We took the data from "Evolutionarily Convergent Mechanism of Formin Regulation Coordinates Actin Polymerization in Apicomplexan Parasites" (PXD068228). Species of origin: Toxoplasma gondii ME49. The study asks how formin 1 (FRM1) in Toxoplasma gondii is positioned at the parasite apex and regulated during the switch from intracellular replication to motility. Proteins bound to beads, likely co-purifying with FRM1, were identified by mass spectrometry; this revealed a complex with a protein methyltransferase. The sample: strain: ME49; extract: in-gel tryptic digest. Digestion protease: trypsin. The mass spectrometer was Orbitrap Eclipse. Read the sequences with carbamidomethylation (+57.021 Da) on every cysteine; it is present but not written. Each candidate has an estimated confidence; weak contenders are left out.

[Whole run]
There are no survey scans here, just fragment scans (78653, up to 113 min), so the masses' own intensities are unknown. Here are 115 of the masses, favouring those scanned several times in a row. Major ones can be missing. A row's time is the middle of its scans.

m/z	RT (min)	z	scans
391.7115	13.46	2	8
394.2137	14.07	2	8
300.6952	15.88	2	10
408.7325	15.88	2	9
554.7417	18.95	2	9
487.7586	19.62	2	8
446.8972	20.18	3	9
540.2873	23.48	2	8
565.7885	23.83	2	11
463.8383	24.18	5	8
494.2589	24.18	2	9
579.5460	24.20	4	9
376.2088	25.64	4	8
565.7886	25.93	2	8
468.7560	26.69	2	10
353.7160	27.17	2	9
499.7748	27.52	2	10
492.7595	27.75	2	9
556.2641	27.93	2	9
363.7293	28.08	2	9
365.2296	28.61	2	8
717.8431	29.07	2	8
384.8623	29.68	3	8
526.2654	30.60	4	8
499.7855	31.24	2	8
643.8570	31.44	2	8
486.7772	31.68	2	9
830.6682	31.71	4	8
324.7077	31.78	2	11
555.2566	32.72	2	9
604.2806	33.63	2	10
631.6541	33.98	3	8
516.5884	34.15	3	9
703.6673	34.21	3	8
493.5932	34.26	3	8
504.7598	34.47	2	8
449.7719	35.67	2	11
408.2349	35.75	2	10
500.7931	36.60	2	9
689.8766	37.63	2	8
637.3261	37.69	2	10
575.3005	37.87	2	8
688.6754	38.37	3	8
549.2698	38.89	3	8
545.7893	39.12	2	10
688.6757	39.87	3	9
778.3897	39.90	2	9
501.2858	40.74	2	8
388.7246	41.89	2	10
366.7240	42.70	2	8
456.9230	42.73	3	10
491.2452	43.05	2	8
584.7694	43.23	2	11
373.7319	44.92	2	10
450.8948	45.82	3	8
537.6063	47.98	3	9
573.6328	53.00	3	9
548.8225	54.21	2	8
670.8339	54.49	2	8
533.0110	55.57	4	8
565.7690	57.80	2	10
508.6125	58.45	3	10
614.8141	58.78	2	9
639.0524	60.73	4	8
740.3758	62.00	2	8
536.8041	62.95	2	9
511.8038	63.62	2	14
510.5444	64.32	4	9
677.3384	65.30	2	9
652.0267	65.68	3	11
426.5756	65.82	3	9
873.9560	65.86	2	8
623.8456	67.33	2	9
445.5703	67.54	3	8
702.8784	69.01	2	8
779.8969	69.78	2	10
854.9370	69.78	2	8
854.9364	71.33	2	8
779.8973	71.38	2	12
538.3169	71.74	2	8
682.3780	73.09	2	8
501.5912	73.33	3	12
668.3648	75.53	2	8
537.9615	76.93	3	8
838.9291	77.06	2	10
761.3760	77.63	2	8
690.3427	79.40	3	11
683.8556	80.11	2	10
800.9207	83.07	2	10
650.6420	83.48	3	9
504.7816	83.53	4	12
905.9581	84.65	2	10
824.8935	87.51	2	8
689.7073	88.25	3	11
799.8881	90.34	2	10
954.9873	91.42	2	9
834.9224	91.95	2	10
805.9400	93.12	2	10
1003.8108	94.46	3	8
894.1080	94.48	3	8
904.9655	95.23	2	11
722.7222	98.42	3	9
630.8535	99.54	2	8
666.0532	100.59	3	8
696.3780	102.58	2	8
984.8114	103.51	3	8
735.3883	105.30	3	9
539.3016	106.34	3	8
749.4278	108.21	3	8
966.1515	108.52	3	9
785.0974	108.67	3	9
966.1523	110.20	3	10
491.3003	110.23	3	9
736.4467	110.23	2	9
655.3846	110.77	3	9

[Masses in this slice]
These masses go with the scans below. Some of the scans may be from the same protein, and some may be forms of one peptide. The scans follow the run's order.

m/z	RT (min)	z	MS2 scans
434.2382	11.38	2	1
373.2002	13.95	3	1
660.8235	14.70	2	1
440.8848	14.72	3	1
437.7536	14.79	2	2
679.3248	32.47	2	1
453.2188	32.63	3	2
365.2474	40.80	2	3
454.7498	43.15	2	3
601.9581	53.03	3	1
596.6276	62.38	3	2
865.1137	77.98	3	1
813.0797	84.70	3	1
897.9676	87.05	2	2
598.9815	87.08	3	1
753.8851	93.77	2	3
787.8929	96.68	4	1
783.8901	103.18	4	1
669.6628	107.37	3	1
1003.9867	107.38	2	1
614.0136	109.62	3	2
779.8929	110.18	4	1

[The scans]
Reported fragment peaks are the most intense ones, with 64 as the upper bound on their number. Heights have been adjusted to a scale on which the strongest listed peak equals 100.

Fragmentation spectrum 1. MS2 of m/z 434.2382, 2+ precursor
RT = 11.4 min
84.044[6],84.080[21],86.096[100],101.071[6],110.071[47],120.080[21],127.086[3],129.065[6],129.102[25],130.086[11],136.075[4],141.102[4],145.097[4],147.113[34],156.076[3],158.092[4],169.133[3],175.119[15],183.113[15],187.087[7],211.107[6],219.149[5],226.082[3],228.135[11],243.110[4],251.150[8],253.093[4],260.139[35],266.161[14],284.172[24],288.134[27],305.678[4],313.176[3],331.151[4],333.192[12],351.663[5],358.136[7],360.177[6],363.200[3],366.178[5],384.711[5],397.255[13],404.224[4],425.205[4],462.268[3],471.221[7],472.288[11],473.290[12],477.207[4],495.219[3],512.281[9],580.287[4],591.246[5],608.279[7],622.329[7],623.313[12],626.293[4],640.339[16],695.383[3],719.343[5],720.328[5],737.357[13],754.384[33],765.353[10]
Best hit: LNQDIHK
Probability: 99%
Peak annotations: imm(Q-NH3) = 84.044; imm(K-NH3) = 84.080; imm(L/I) = 86.096; imm(Q) = 101.071; imm(H) = 110.071; y1-H2O+ = 129.102; y1-NH3+ = 130.086; y1+ = 147.113; b2-NH3+ = 211.107; b2+ = 228.135; NQ internal = 243.110; IH internal = 251.150; y2-H2O+ = 266.161; y2+ = 284.172; NQD internal = 358.136; DIH internal = 366.178; y3+ = 397.255; b4+ = 471.221; y4+ = 512.281; y5-H2O+ = 622.329; y5-NH3+ = 623.313; y5+ = 640.339; y6-NH3+ = 737.357; y6+ = 754.384

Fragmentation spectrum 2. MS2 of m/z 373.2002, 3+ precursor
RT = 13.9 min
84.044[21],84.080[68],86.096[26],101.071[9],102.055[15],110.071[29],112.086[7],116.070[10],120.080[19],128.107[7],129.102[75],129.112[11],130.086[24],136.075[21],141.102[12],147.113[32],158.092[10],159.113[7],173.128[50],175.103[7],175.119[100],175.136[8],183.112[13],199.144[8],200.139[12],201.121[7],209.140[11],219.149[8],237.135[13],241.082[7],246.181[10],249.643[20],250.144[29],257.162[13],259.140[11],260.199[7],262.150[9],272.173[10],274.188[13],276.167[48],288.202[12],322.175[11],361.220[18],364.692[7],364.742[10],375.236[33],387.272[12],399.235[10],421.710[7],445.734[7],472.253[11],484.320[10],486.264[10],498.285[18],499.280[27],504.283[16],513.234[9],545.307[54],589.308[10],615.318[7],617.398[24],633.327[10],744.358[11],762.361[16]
Best hit: NLKEEEVTR
Probability: 99%
Peak annotations: imm(E-H2O) = 84.044; imm(K-NH3) = 84.080; imm(L/I) = 86.096; imm(E) = 102.055; imm(R-NH3) = 112.086; imm(R) = 129.112; y1-NH3+ = 158.092; y1+ = 175.119; a2+ = 200.139; y2-NH3+ = 259.140; y2+ = 276.167; y3+ = 375.236; b7++ = 421.710; y7++ = 445.734; y4-H2O+ = 486.264; y4+ = 504.283; y5-H2O+ = 615.318; y5+ = 633.327; y6-H2O+ = 744.358; y6+ = 762.361

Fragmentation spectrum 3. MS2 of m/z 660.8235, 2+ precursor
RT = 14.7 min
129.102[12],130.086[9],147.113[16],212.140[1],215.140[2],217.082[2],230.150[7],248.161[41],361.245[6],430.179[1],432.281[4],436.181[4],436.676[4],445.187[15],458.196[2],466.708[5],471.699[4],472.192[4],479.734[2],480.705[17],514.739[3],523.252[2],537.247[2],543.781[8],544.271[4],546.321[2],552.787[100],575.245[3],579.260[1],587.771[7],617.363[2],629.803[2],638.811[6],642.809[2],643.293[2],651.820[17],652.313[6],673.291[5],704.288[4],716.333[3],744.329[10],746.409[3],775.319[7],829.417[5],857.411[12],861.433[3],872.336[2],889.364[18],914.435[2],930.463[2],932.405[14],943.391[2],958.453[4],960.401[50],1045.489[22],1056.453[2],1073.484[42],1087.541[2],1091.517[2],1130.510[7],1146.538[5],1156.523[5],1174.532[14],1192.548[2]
Best hit: TDSRDEANALTK
Probability: 99%
Peak annotations: y1-H2O+ = 129.102; y1-NH3+ = 130.086; y1+ = 147.113; LT internal = 215.140; b2+ = 217.082; y2-H2O+ = 230.150; y2+ = 248.161; y3+ = 361.245; y4+ = 432.281; b8-H2O++ = 436.181; b8-NH3++ = 436.676; b8++ = 445.187; b9-H2O++ = 471.699; b9-NH3++ = 472.192; b9++ = 480.705; b10++ = 537.247; y10-H2O++ = 543.781; y10-NH3++ = 544.271; y5+ = 546.321; y10++ = 552.787; b5+ = 575.245; b11-NH3++ = 579.260; b11++ = 587.771; y6+ = 617.363; prec-H2O++ = 651.820; prec-NH3++ = 652.313; b6+ = 704.288; y7+ = 746.409; b7+ = 775.319; y8+ = 861.433; b8-NH3+ = 872.336; b8+ = 889.364; a9+ = 932.405; b9+ = 960.401; a10+ = 1045.489; b10-NH3+ = 1056.453; b10+ = 1073.484; y10-NH3+ = 1087.541; a11+ = 1146.538; b11-H2O+ = 1156.523; b11+ = 1174.532

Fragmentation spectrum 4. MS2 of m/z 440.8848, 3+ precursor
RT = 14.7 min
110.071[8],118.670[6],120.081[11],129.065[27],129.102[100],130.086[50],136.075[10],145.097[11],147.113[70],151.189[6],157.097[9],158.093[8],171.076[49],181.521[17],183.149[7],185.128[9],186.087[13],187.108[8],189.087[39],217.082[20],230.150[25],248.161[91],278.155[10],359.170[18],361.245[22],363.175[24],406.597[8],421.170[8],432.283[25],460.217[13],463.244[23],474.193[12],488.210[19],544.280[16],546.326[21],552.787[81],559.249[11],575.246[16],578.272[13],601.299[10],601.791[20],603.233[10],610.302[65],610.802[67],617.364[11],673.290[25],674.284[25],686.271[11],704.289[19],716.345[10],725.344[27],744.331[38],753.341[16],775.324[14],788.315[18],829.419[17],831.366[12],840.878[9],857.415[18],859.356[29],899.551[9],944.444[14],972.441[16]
Same neutral mass as scan 3, at another charge and at about the same time. Shared peaks include that scan's b7+, y1+, y2+, y3+, y4+, y5+, y6+ and y10++.
Best hit: TDSRDEANALTK
Probability: 99%
Peak annotations: y1-H2O+ = 129.102; y1-NH3+ = 130.086; y1+ = 147.113; AN-CO internal = 158.093; AL internal = 185.128; AN internal = 186.087; a2+ = 189.087; b2+ = 217.082; y2-H2O+ = 230.150; y2+ = 248.161; DSR internal = 359.170; y3+ = 361.245; y4+ = 432.283; b4+ = 460.217; DSRD internal = 474.193; SRDE internal = 488.210; y10-NH3++ = 544.280; y5+ = 546.326; y10++ = 552.787; b5+ = 575.246; y11-H2O++ = 601.299; y11-NH3++ = 601.791; y11++ = 610.302; y11++ isotope = 610.802; y6+ = 617.364; b6-H2O+ = 686.271; b6+ = 704.289; b7+ = 775.324

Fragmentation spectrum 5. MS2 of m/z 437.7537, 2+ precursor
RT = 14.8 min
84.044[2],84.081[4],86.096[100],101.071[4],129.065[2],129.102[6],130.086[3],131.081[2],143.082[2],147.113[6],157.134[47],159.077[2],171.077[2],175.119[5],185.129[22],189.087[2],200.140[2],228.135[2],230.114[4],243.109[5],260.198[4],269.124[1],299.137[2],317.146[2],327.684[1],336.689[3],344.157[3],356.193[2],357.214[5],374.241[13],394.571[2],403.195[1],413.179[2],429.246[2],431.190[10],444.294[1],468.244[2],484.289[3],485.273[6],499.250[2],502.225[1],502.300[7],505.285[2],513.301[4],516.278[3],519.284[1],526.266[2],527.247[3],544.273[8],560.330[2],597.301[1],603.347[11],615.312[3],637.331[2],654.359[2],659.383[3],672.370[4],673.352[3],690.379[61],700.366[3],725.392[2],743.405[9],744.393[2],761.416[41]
Best hit: LASTQNLK
Probability: 99%
Peak annotations: imm(Q-NH3) = 84.044; imm(K-NH3) = 84.081; imm(L/I) = 86.096; imm(Q) = 101.071; y1-H2O+ = 129.102; y1-NH3+ = 130.086; AS-CO internal = 131.081; y1+ = 147.113; a2+ = 157.134; AS internal = 159.077; ST-H2O internal = 171.077; b2+ = 185.129; ST internal = 189.087; NL-CO internal = 200.140; NL internal = 228.135; TQ internal = 230.114; QN internal = 243.109; y2+ = 260.198; STQ-H2O internal = 299.137; STQ internal = 317.146; y6-H2O++ = 336.689; TQN internal = 344.157; QNL internal = 356.193; y3-NH3+ = 357.214; y3+ = 374.241; prec-NH3++ = 429.246; STQN internal = 431.190; y4-H2O+ = 484.289; y4-NH3+ = 485.273; y4+ = 502.300; b6-H2O+ = 597.301; y5+ = 603.347; b6+ = 615.312; y6-H2O+ = 672.370; y6-NH3+ = 673.352; y6+ = 690.379; y7-H2O+ = 743.405; y7-NH3+ = 744.393; y7+ = 761.416

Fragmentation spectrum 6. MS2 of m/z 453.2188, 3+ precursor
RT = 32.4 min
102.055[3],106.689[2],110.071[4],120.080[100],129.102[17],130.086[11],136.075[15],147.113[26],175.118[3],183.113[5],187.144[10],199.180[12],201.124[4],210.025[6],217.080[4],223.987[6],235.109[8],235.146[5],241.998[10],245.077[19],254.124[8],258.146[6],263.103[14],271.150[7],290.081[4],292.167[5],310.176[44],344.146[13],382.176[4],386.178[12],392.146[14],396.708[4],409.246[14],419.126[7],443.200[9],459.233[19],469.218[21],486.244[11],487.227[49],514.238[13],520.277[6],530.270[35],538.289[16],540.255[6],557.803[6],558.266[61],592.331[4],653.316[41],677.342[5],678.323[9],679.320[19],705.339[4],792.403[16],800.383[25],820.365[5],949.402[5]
Best hit: NRDTAFDEVYK
Probability: 99%
Peak annotations: imm(E) = 102.055; imm(F) = 120.080; y1-H2O+ = 129.102; y1-NH3+ = 130.086; imm(Y) = 136.075; y1+ = 147.113; b4-H2O++ = 235.109; DE internal = 245.077; b2-NH3+ = 254.124; FD internal = 263.103; b2+ = 271.150; y2-H2O+ = 292.167; y2+ = 310.176; DEV internal = 344.146; b3+ = 386.178; FDE internal = 392.146; y3+ = 409.246; a4+ = 459.233; b4-H2O+ = 469.218; b4+ = 487.227; y4-H2O+ = 520.277; a5+ = 530.270; y4+ = 538.289; b5-H2O+ = 540.255; b5+ = 558.266; y5+ = 653.316; a6+ = 677.342; prec++ = 679.320; b6+ = 705.339; y6+ = 800.383; b7+ = 820.365; b8+ = 949.402

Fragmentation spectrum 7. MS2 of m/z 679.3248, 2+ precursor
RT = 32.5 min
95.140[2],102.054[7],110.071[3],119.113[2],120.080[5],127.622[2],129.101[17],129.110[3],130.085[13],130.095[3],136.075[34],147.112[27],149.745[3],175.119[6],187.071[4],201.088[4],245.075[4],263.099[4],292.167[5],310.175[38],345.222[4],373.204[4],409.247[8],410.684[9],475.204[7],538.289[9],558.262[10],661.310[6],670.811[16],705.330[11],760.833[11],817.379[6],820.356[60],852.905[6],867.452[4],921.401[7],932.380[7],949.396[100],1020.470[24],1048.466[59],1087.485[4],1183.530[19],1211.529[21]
The same neutral mass as scan 6, at another charge and at about the same time. Shared peaks include scan 6's b5+, b6+, b7+, b8+, y1+, y2+, y3+ and y4+.
Best hit: NRDTAFDEVYK
Probability: 99%
Peak annotations: imm(E) = 102.054; imm(F) = 120.080; y1-H2O+ = 129.101; y1-NH3+ = 130.085; imm(Y) = 136.075; y1+ = 147.112; DE internal = 245.075; y2-H2O+ = 292.167; y2+ = 310.175; y3+ = 409.247; b7++ = 410.684; b8++ = 475.204; y4+ = 538.289; b5+ = 558.262; prec-NH3++ = 670.811; b6+ = 705.330; b7+ = 820.356; a8+ = 921.401; b8-NH3+ = 932.380; b8+ = 949.396; a9+ = 1020.470; b9+ = 1048.466; y9+ = 1087.485; a10+ = 1183.530; b10+ = 1211.529

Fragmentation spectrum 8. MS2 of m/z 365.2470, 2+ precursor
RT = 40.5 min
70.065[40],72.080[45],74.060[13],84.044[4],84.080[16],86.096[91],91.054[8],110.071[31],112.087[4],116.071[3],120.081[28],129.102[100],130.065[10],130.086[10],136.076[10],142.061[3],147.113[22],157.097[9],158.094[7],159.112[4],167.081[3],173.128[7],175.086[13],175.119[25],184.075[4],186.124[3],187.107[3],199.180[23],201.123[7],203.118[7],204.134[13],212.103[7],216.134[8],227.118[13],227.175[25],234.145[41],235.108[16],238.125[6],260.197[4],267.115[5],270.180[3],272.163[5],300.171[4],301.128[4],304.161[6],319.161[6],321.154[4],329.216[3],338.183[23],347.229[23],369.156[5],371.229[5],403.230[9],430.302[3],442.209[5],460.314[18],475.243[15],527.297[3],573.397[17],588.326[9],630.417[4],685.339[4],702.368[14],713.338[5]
Best hit: GVILLSK
Probability: 95%
Peak annotations: imm(V) = 72.080; imm(K-NH3) = 84.080; imm(L/I) = 86.096; a2+ = 129.102; y1-NH3+ = 130.086; y1+ = 147.113; b2+ = 157.097; LS-CO internal = 173.128; IL-CO internal = 199.180; LS internal = 201.123; y2-H2O+ = 216.134; IL internal = 227.175; y2+ = 234.145; b3+ = 270.180; y3-H2O+ = 329.216; y3+ = 347.229; y4+ = 460.314; y5+ = 573.397

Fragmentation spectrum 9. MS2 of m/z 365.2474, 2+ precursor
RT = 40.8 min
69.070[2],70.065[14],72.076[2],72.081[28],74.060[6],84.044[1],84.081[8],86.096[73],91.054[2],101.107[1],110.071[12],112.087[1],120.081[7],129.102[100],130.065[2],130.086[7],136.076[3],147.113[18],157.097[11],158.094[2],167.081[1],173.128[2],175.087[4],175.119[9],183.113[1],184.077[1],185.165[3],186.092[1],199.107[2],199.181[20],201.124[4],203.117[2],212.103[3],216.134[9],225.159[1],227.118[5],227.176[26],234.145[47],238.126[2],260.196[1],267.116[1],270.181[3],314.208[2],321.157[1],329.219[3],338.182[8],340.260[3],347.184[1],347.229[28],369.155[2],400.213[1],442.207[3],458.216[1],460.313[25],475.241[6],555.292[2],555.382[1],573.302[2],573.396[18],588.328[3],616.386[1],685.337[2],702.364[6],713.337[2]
Same precursor as scan 8 and at about the same time. The peaks in common include scan 8's b2+, b3+, y1+, y2+, y3+, y4+ and y5+.
Best hit: GVILLSK
Probability: 98%
Peak annotations: imm(V) = 72.081; imm(K-NH3) = 84.081; imm(L/I) = 86.096; imm(K) = 101.107; a2+ = 129.102; y1-NH3+ = 130.086; y1+ = 147.113; b2+ = 157.097; LS-CO internal = 173.128; LS-H2O internal = 183.113; IL-CO internal = 199.181; LS internal = 201.124; y2-H2O+ = 216.134; IL internal = 227.176; y2+ = 234.145; b3+ = 270.181; LLS internal = 314.208; y3-H2O+ = 329.219; ILL internal = 340.260; y3+ = 347.229; y4+ = 460.313; y5-H2O+ = 555.382; y5+ = 573.396

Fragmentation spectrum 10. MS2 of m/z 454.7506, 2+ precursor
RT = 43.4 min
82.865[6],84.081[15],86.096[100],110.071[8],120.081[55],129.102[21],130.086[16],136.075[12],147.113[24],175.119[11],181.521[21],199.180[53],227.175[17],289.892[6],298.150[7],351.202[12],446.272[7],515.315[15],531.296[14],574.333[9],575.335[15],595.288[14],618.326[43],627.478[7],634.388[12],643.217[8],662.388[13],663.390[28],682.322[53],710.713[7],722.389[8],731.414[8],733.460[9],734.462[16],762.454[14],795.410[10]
Best hit: LLSPM[Oxidation]GFK
Probability: 99%
Peak annotations: imm(K-NH3) = 84.081; imm(L/I) = 86.096; imm(F) = 120.081; y1-H2O+ = 129.102; y1-NH3+ = 130.086; y1+ = 147.113; a2+ = 199.180; b2+ = 227.175; y5++ = 298.150; y3+ = 351.202; y5-CH4SO+ = 531.296; y5+ = 595.288; y6-CH4SO+ = 618.326; y6+ = 682.322; y7+ = 795.410

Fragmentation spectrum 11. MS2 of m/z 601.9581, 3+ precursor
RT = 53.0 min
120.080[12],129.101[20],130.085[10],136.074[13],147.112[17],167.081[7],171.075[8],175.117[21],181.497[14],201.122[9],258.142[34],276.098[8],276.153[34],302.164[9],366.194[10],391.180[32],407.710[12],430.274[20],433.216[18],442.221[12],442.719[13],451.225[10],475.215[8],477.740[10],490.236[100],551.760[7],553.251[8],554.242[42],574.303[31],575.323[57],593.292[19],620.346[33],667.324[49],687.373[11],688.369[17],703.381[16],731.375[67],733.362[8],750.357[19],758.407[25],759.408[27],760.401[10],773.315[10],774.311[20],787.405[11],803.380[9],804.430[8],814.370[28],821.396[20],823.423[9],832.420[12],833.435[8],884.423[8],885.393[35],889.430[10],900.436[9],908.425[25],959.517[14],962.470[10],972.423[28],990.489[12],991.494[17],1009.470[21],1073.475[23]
Best hit: RFEGLQTSAM[Oxidation]LYDEK
Probability: 99%
Peak annotations: imm(F) = 120.080; y1-H2O+ = 129.101; y1-NH3+ = 130.085; imm(Y) = 136.074; y1+ = 147.112; y2-H2O+ = 258.142; y2+ = 276.153; b5++ = 302.164; b6++ = 366.194; y3+ = 391.180; b7-H2O++ = 407.710; b3+ = 433.216; b8-H2O++ = 451.225; b4+ = 490.236; y4+ = 554.242; y5+ = 667.324; a6+ = 703.381; b6+ = 731.375; y6-CH4SO+ = 750.357; a7+ = 804.430; y7-CH4SO+ = 821.396; b7+ = 832.420; y7+ = 885.393; y8-CH4SO+ = 908.425; y8+ = 972.423; b9+ = 990.489; y9-CH4SO+ = 1009.470; y9+ = 1073.475

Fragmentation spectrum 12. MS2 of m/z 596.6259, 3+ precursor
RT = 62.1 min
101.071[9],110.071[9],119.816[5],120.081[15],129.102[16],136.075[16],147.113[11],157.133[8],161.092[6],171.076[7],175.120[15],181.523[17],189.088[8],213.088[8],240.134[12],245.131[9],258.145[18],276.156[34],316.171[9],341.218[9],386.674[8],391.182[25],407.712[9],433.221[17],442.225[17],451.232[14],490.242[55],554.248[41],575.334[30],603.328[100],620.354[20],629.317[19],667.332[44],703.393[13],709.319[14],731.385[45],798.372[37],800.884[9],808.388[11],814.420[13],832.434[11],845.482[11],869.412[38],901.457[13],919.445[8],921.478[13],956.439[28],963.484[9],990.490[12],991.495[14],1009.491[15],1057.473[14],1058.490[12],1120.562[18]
Relative to scan 11, this peptide measures about 16.00 Da lighter. Shared peaks include that scan's b6+, b7+, b9+, y1+, y2+, y3+, y4+ and y5+. Moved by the same mass: that scan's y7+ to 869.412, y8+ to 956.439.
Best hit: RFEGLQTSAMLYDEK
Probability: 99%
Peak annotations: imm(Q) = 101.071; imm(F) = 120.081; y1-H2O+ = 129.102; imm(Y) = 136.075; y1+ = 147.113; TS-CO internal = 161.092; TS-H2O internal = 171.076; TS internal = 189.088; ML internal = 245.131; y2-H2O+ = 258.145; y2+ = 276.156; AML internal = 316.171; y3+ = 391.182; b7-H2O++ = 407.712; b3+ = 433.221; b8-H2O++ = 451.232; b4+ = 490.242; y4+ = 554.248; a5+ = 575.334; b5+ = 603.328; y5+ = 667.332; a6+ = 703.393; b6+ = 731.385; y6+ = 798.372; b7-H2O+ = 814.420; b7+ = 832.434; y7+ = 869.412; b8-H2O+ = 901.457; y8+ = 956.439; b9+ = 990.490; b9+ isotope = 991.495

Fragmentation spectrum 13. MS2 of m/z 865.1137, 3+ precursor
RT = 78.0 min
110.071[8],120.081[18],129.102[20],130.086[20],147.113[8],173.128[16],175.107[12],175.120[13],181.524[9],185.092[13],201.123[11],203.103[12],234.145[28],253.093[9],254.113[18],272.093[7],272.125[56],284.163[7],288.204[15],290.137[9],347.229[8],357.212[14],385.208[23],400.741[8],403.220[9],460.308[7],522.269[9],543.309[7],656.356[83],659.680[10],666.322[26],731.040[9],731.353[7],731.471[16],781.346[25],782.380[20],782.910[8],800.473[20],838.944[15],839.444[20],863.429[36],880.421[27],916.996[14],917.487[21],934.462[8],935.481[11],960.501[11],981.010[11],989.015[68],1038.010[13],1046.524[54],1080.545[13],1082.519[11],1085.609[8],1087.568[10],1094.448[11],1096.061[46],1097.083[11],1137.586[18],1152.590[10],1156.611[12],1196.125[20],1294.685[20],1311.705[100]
Best hit: TTSIVDGSGVLHDPEGLDINELRR
Probability: 99%
Peak annotations: imm(H) = 110.071; SI-CO internal = 173.128; a2+ = 175.107; y1+ = 175.120; b2-H2O+ = 185.092; SI internal = 201.123; b2+ = 203.103; HD internal = 253.093; b3-H2O+ = 272.125; b3+ = 290.137; SGVL internal = 357.212; b4-H2O+ = 385.208; y6++ = 400.741; b4+ = 403.220; y9++ = 543.309; y11++ = 656.356; y6+ = 800.473; y14++ = 838.944; y14++ isotope = 839.444; y16++ = 916.996; y17++ = 960.501; y18++ = 989.015; y19-NH3++ = 1038.010; y19++ = 1046.524; y9+ = 1085.609; y20++ = 1096.061; y21++ = 1152.590; y22++ = 1196.125; y11-NH3+ = 1294.685; y11+ = 1311.705

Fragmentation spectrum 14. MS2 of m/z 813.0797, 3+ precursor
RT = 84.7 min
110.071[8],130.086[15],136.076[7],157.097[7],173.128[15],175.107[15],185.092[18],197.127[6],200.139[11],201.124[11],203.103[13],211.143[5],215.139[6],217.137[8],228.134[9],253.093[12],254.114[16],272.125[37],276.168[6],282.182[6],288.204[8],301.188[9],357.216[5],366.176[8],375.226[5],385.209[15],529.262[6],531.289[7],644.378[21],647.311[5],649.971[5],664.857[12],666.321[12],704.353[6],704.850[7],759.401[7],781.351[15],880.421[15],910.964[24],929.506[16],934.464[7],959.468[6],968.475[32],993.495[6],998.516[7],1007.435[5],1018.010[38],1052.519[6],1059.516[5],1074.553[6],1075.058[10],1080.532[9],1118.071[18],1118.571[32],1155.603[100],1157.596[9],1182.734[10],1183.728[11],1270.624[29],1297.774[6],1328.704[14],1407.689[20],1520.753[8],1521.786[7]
Against scan 13, the neutral mass is about 156.10 Da lighter. Recurring here: that scan's b2+. Moved by the same mass, divided by the ion's charge: that scan's y6+ to 644.378 (y5+ here), y9+ to 929.506 (y8+ here), y11+ to 1155.603 (y10+ here), y18++ to 910.964 (y17++ here), y19++ to 968.475 (y18++ here).
Best hit: TTSIVDGSGVLHDPEGLDINELR
Probability: 99%
Peak annotations: imm(H) = 110.071; GV internal = 157.097; SI-CO internal = 173.128; a2+ = 175.107; b2-H2O+ = 185.092; IN-CO internal = 200.139; SI internal = 201.124; b2+ = 203.103; IN internal = 228.134; HD internal = 253.093; b3-H2O+ = 272.125; y2+ = 288.204; SGVL internal = 357.216; LHD internal = 366.176; b4-H2O+ = 385.209; y4+ = 531.289; y5+ = 644.378; y12++ = 704.353; y12++ isotope = 704.850; y6+ = 759.401; y17++ = 910.964; y8+ = 929.506; y18-H2O++ = 959.468; y18++ = 968.475; y19++ = 1018.010; y20++ = 1074.553; y20++ isotope = 1075.058; y21++ = 1118.071; y21++ isotope = 1118.571; y10+ = 1155.603; y11+ = 1270.624; y12+ = 1407.689

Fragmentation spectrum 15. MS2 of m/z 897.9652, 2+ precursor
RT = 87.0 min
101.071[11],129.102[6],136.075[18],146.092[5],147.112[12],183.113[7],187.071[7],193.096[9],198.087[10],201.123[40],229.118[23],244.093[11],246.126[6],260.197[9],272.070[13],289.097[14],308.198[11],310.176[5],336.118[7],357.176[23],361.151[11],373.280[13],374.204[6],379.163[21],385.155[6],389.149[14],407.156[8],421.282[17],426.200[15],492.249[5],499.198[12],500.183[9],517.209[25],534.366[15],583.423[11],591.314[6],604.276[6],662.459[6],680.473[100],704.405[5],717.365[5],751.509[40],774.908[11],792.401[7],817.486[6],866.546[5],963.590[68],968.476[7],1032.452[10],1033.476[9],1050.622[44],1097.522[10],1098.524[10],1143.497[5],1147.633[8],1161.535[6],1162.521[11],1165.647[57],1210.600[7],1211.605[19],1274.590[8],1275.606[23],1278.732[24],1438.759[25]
Best hit: DIQCLDSPDAPPILLK
Probability: 90%
Peak annotations: imm(Q) = 101.071; y1-H2O+ = 129.102; y1+ = 147.112; DA internal = 187.071; a2+ = 201.123; b2+ = 229.118; y2+ = 260.197; QC internal = 289.097; PPI internal = 308.198; b3+ = 357.176; y3+ = 373.280; CLD internal = 389.149; PPIL internal = 421.282; b4-H2O+ = 499.198; b4-NH3+ = 500.183; b4+ = 517.209; PPILL internal = 534.366; y5+ = 583.423; PDAPPI internal = 591.314; y6+ = 680.473; y7+ = 751.509; y14-H2O++ = 774.908; y9+ = 963.590; y10+ = 1050.622; y11-H2O+ = 1147.633; y11+ = 1165.647; y12+ = 1278.732; y13+ = 1438.759

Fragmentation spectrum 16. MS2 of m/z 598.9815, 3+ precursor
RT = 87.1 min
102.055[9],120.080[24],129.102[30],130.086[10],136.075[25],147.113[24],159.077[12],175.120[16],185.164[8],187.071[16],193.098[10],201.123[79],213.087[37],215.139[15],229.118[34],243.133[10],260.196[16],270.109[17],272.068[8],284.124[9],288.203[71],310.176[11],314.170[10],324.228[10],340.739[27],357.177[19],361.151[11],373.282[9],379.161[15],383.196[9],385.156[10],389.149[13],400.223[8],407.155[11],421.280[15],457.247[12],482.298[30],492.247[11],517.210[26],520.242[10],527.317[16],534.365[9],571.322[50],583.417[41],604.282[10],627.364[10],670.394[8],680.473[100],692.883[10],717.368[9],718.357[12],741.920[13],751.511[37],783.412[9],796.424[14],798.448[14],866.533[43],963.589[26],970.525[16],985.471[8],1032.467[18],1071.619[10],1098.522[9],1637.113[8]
Same neutral mass as scan 15, in a different charge state and at about the same time. Recurring here: that scan's b4+, y1+, y2+, y3+, y5+, y6+, y7+ and y9+.
Best hit: DIQCLDSPDAPPILLK
Probability: 99%
Peak annotations: y1-H2O+ = 129.102; y1-NH3+ = 130.086; y1+ = 147.113; DA-CO internal = 159.077; DA internal = 187.071; a2+ = 201.123; PD internal = 213.087; b2+ = 229.118; y2+ = 260.196; PDA internal = 284.124; PIL internal = 324.228; y6++ = 340.739; b3+ = 357.177; y3+ = 373.282; CLD internal = 389.149; PPIL internal = 421.280; y9++ = 482.298; b4+ = 517.210; PPILL internal = 534.365; y5+ = 583.417; y6+ = 680.473; y7+ = 751.511; y8+ = 866.533; y9+ = 963.589

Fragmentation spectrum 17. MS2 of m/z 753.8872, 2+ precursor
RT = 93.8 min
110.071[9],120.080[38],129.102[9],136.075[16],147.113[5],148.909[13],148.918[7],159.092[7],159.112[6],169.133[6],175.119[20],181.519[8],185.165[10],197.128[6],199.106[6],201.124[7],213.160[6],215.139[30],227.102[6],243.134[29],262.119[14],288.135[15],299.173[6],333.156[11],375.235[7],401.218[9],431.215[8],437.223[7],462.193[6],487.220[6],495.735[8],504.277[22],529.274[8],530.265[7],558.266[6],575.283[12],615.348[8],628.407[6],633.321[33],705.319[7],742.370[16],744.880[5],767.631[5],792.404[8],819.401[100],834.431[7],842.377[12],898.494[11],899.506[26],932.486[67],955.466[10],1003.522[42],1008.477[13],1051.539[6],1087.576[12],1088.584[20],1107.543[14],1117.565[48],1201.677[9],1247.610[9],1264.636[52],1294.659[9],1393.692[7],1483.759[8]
Best hit: LEFNALWEESLR
Probability: 99%
Peak annotations: imm(F) = 120.080; imm(W) = 159.092; y1+ = 175.119; SL internal = 201.124; a2+ = 215.139; b2+ = 243.134; FN internal = 262.119; NAL internal = 299.173; FNA internal = 333.156; y3+ = 375.235; b4-NH3+ = 487.220; y4+ = 504.277; b5+ = 575.283; y5+ = 633.321; prec-H2O++ = 744.880; y6+ = 819.401; y7+ = 932.486; y8+ = 1003.522; y9+ = 1117.565; y10-NH3+ = 1247.610; y10+ = 1264.636

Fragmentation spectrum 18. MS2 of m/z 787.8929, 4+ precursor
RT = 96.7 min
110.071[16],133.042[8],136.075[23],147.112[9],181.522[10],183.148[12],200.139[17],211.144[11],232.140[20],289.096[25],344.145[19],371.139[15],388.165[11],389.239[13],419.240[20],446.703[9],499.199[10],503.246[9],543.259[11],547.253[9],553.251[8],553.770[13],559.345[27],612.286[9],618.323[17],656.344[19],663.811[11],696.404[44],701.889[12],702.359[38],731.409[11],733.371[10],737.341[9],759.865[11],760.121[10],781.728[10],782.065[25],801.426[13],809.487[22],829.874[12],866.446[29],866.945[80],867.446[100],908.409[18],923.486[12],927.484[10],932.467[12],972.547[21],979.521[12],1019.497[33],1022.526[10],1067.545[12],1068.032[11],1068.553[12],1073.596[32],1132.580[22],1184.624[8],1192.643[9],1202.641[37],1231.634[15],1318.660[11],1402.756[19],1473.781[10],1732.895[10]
Best hit: LPAM[Oxidation]GGIPHDTYGM[Oxidation]TTASIETYIHGILEK
Probability: 99%
Peak annotations: imm(H) = 110.071; imm(Y) = 136.075; y1+ = 147.112; a2+ = 183.148; b2+ = 211.144; y3+ = 389.239; b10++ = 503.246; b6+ = 543.259; b11++ = 553.770; y5+ = 559.345; b7+ = 656.344; b13++ = 663.811; y6+ = 696.404; y12++ = 701.889; y7+ = 809.487; b18-H2O++ = 908.409; y8+ = 972.547; y9+ = 1073.596; y10-H2O+ = 1184.624; y10+ = 1202.641; y12+ = 1402.756; y13+ = 1473.781

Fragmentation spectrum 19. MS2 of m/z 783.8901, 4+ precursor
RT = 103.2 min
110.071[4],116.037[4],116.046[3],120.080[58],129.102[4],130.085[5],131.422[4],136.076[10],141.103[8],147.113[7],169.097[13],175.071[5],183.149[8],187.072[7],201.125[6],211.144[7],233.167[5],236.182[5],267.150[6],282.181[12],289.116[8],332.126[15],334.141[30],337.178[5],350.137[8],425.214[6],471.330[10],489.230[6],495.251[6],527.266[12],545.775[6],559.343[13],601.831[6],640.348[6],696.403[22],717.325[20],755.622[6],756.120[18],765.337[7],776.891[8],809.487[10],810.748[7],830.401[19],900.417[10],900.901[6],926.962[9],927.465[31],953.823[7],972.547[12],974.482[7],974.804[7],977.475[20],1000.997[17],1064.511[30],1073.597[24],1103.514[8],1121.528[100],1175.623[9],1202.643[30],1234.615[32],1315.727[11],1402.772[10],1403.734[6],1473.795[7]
Against scan 18, the neutral mass is about 16.01 Da lighter. The peaks in common include scan 18's y5+, y6+, y7+, y8+, y9+, y10+, y12+ and y13+. Shifted by that mass, divided by the ion's charge: scan 18's b7+ to 640.348, b10++ to 495.251, b11++ to 545.775.
Best hit: LPAMGGIPHDTYGM[Oxidation]TTASIETYIHGILEK
Probability: 99%
Peak annotations: imm(H) = 110.071; y1-H2O+ = 129.102; y1-NH3+ = 130.085; imm(Y) = 136.076; PA-CO internal = 141.103; y1+ = 147.113; PA internal = 169.097; a2+ = 183.149; SI internal = 201.125; b2+ = 211.144; b3+ = 282.181; M[Oxidation]TT-H2O internal = 332.126; M[Oxidation]TT internal = 350.137; b10++ = 495.251; b6+ = 527.266; b11++ = 545.775; y5+ = 559.343; y10++ = 601.831; b7+ = 640.348; y6+ = 696.403; y28++++ = 755.622; y7+ = 809.487; b18-H2O++ = 900.417; y8+ = 972.547; y27+++ = 974.804; y9+ = 1073.597; y20-NH3++ = 1121.528; y10+ = 1202.643; y11+ = 1315.727; y12+ = 1402.772; y13+ = 1473.795

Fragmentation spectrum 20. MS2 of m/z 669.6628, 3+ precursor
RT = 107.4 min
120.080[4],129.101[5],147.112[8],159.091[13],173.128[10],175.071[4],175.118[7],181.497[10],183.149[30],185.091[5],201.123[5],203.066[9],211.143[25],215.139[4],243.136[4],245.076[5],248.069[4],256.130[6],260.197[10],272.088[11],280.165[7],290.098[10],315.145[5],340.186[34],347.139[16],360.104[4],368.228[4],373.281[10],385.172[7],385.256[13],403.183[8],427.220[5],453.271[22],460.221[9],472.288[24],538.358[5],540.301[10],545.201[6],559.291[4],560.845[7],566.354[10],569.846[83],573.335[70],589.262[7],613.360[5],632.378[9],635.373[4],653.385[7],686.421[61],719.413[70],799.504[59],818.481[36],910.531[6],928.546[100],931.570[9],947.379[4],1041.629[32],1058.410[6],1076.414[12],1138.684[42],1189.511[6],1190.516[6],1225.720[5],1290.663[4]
Best hit: SDSLWQDDELVSCVLLK
Probability: 99%
Peak annotations: y1-H2O+ = 129.101; y1+ = 147.112; imm(W) = 159.091; a2+ = 175.071; b2+ = 203.066; y2+ = 260.197; b3-H2O+ = 272.088; b3+ = 290.098; VSC internal = 347.139; DDE internal = 360.104; y3+ = 373.281; b4-H2O+ = 385.172; b4+ = 403.183; LVSC internal = 460.221; WQDD internal = 545.201; b5+ = 589.262; y5+ = 632.378; y6+ = 719.413; y7+ = 818.481; y8+ = 931.570; b8+ = 947.379; b9-H2O+ = 1058.410; b9+ = 1076.414; b10+ = 1189.511; b10+ isotope = 1190.516; y11+ = 1290.663
Probable co-eluting peptide: LSPLELLTSPLR (2+, m/z 669.90): y1+ = 175.118; b2+ = 201.123; y3+ = 385.256; y4+ = 472.288; b5+ = 540.301; y5+ = 573.335; b6+ = 653.385; y6+ = 686.421; y7+ = 799.504; y8+ = 928.546; y9+ = 1041.629; y10+ = 1138.684; y11+ = 1225.720

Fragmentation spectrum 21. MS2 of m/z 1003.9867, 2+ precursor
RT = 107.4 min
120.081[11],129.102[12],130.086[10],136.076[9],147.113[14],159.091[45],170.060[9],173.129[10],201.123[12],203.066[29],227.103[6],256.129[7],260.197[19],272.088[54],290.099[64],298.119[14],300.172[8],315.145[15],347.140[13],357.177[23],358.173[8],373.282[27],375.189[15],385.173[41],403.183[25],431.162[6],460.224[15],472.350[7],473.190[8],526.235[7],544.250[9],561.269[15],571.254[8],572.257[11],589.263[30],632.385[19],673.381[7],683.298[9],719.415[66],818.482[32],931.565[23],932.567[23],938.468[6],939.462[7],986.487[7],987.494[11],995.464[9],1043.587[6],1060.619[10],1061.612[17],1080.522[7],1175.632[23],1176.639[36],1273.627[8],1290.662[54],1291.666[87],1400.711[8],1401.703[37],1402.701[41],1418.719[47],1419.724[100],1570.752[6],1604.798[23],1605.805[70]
Same neutral mass as scan 20, at another charge and at about the same time. Shared peaks include scan 20's y1+, y2+, y3+, y5+, y6+, y7+, y8+ and y11+.
Best hit: SDSLWQDDELVSCVLLK
Probability: 99%
Peak annotations: y1-H2O+ = 129.102; y1-NH3+ = 130.086; y1+ = 147.113; imm(W) = 159.091; SL-CO internal = 173.129; SL internal = 201.123; b2+ = 203.066; y2+ = 260.197; b3-H2O+ = 272.088; b3+ = 290.099; LW internal = 300.172; WQ internal = 315.145; VSC internal = 347.140; y3+ = 373.282; a4+ = 375.189; b4-H2O+ = 385.173; b4+ = 403.183; LVSC internal = 460.224; y4+ = 472.350; DDEL internal = 473.190; a5+ = 561.269; b5-H2O+ = 571.254; b5+ = 589.263; y5+ = 632.385; y6+ = 719.415; y7+ = 818.482; y8+ = 931.565; y8+ isotope = 932.567; y9-NH3+ = 1043.587; y9+ = 1060.619; y10+ = 1175.632; y11-NH3+ = 1273.627; y11+ = 1290.662; y12-H2O+ = 1400.711; y12-NH3+ = 1401.703; y12-NH3+ isotope = 1402.701; y12+ = 1418.719; y13+ = 1604.798

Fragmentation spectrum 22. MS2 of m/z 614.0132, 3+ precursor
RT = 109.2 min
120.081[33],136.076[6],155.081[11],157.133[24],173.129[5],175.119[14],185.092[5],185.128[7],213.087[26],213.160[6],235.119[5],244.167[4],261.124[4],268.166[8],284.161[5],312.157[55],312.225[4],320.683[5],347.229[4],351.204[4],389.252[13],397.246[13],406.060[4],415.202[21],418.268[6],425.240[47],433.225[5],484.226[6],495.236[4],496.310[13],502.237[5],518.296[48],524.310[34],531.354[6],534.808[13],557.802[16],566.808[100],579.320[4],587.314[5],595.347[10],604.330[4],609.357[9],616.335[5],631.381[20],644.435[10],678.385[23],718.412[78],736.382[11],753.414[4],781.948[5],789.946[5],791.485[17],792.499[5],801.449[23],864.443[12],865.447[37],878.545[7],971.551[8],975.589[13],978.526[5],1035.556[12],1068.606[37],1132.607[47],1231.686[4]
Best hit: ALPDVLVPGLM[Oxidation]SIETLR
Probability: 99%
Peak annotations: PG internal = 155.081; a2+ = 157.133; y1+ = 175.119; PD-CO internal = 185.092; b2+ = 185.128; PD internal = 213.087; VL internal = 213.160; PGL internal = 268.166; PDV internal = 312.157; y3+ = 389.252; PGLM[Oxidation] internal = 415.202; LPDV internal = 425.240; y7++ = 433.225; PGLM[Oxidation]S internal = 502.237; y4+ = 518.296; PDVLV internal = 524.310; y10-CH4SO++ = 534.808; y10-H2O++ = 557.802; y10++ = 566.808; b6+ = 609.357; y11++ = 616.335; y5+ = 631.381; y6+ = 718.412; y7-CH4SO+ = 801.449; y7+ = 865.447; y9-CH4SO+ = 971.551; b10+ = 975.589; y8+ = 978.526; y9+ = 1035.556; y10-CH4SO+ = 1068.606; y10+ = 1132.607; y11+ = 1231.686

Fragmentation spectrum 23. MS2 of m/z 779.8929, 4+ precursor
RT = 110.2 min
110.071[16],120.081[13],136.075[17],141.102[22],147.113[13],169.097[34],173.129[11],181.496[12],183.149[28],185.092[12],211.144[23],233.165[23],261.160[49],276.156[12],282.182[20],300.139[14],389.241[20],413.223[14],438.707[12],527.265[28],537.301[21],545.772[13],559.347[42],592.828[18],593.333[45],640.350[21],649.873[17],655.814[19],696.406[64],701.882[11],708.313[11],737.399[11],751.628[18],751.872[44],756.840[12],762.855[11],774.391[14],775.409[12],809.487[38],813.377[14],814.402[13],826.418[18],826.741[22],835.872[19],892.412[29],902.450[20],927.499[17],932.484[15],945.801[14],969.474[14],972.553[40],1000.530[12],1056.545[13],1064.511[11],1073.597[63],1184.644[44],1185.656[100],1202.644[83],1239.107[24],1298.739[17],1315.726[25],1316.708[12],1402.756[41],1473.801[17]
Relative to scan 19, this peptide measures about 15.99 Da lighter. The peaks in common include that scan's y6+, y7+, y8+, y9+, y10+, y11+, y12+ and y13+. Moved by the same mass, divided by the ion's charge: that scan's y27+++ to 969.474.
Best hit: LPAMGGIPHDTYGMTTASIETYIHGILEK
Probability: 99%
Peak annotations: imm(H) = 110.071; imm(Y) = 136.075; PA-CO internal = 141.102; y1+ = 147.113; PA internal = 169.097; a2+ = 183.149; b2+ = 211.144; y2+ = 276.156; b3+ = 282.182; PAM internal = 300.139; y3+ = 389.241; b4+ = 413.223; b6+ = 527.265; y9++ = 537.301; b11++ = 545.772; y5+ = 559.347; b7+ = 640.350; b13++ = 655.814; y6+ = 696.406; y12++ = 701.882; b8+ = 737.399; b15-H2O++ = 762.855; y7+ = 809.487; b16-H2O++ = 813.377; b18-H2O++ = 892.412; y17++ = 932.484; y26+++ = 945.801; y27+++ = 969.474; y8+ = 972.553; y9+ = 1073.597; y10-H2O+ = 1184.644; y10+ = 1202.644; y22++ = 1239.107; y11+ = 1315.726; y12+ = 1402.756; y13+ = 1473.801

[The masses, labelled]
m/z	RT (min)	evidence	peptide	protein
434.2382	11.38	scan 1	LNQDIHK	Glutamate/leucine/phenylalanine/valine dehydrogenase family protein (S8EVN8)
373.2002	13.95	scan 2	NLKEEEVTR	Glutamate/leucine/phenylalanine/valine dehydrogenase family protein (S8EVN8)
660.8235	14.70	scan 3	TDSRDEANALTK	Glutamate/leucine/phenylalanine/valine dehydrogenase family protein (S8EVN8)
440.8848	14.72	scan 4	TDSRDEANALTK	Glutamate/leucine/phenylalanine/valine dehydrogenase family protein (S8EVN8)
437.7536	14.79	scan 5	LASTQNLK	Glutamate/leucine/phenylalanine/valine dehydrogenase family protein (S8EVN8)
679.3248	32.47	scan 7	NRDTAFDEVYK	Glutamate/leucine/phenylalanine/valine dehydrogenase family protein (S8EVN8)
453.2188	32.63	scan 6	NRDTAFDEVYK	Glutamate/leucine/phenylalanine/valine dehydrogenase family protein (S8EVN8)
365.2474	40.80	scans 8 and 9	GVILLSK	Glutamate/leucine/phenylalanine/valine dehydrogenase family protein (S8EVN8)
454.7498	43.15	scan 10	LLSPM[Oxidation]GFK	Glutamate/leucine/phenylalanine/valine dehydrogenase family protein (S8EVN8)
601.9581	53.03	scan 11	RFEGLQTSAM[Oxidation]LYDEK	Glutamate/leucine/phenylalanine/valine dehydrogenase family protein (S8EVN8)
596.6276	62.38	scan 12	RFEGLQTSAMLYDEK	Glutamate/leucine/phenylalanine/valine dehydrogenase family protein (S8EVN8)
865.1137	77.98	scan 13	TTSIVDGSGVLHDPEGLDINELRR	Glutamate/leucine/phenylalanine/valine dehydrogenase family protein (S8EVN8)
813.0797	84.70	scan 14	TTSIVDGSGVLHDPEGLDINELR	Glutamate/leucine/phenylalanine/valine dehydrogenase family protein (S8EVN8)
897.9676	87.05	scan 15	DIQCLDSPDAPPILLK	Glutamate/leucine/phenylalanine/valine dehydrogenase family protein (S8EVN8)
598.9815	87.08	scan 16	DIQCLDSPDAPPILLK	Glutamate/leucine/phenylalanine/valine dehydrogenase family protein (S8EVN8)
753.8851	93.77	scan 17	LEFNALWEESLR	Glutamate/leucine/phenylalanine/valine dehydrogenase family protein (S8EVN8)
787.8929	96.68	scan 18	LPAM[Oxidation]GGIPHDTYGM[Oxidation]TTASIETYIHGILEK	Glutamate/leucine/phenylalanine/valine dehydrogenase family protein (S8EVN8)
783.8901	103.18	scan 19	LPAMGGIPHDTYGM[Oxidation]TTASIETYIHGILEK	Glutamate/leucine/phenylalanine/valine dehydrogenase family protein (S8EVN8)
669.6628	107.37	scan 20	SDSLWQDDELVSCVLLK	Glutamate/leucine/phenylalanine/valine dehydrogenase family protein (S8EVN8)
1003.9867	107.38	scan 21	SDSLWQDDELVSCVLLK	Glutamate/leucine/phenylalanine/valine dehydrogenase family protein (S8EVN8)
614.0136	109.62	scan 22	ALPDVLVPGLM[Oxidation]SIETLR	Glutamate/leucine/phenylalanine/valine dehydrogenase family protein (S8EVN8)
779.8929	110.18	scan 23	LPAMGGIPHDTYGMTTASIETYIHGILEK	Glutamate/leucine/phenylalanine/valine dehydrogenase family protein (S8EVN8)

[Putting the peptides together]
- Scans 1, 2, 3, 4, 5, 6, 7, 8, 9, 10, 11, 12, 13, 14, 15, 16, 17, 18, 19, 20, 21, 22 and 23: 15 peptides of Glutamate/leucine/phenylalanine/valine dehydrogenase family protein (TGME49_249390, S8EVN8). These scans cover residues 610-625, 704-722, 733-751, 818-846, 848-856, 878-901, 906-928, 1080-1091 and 1110-1150 of its 1206 residues.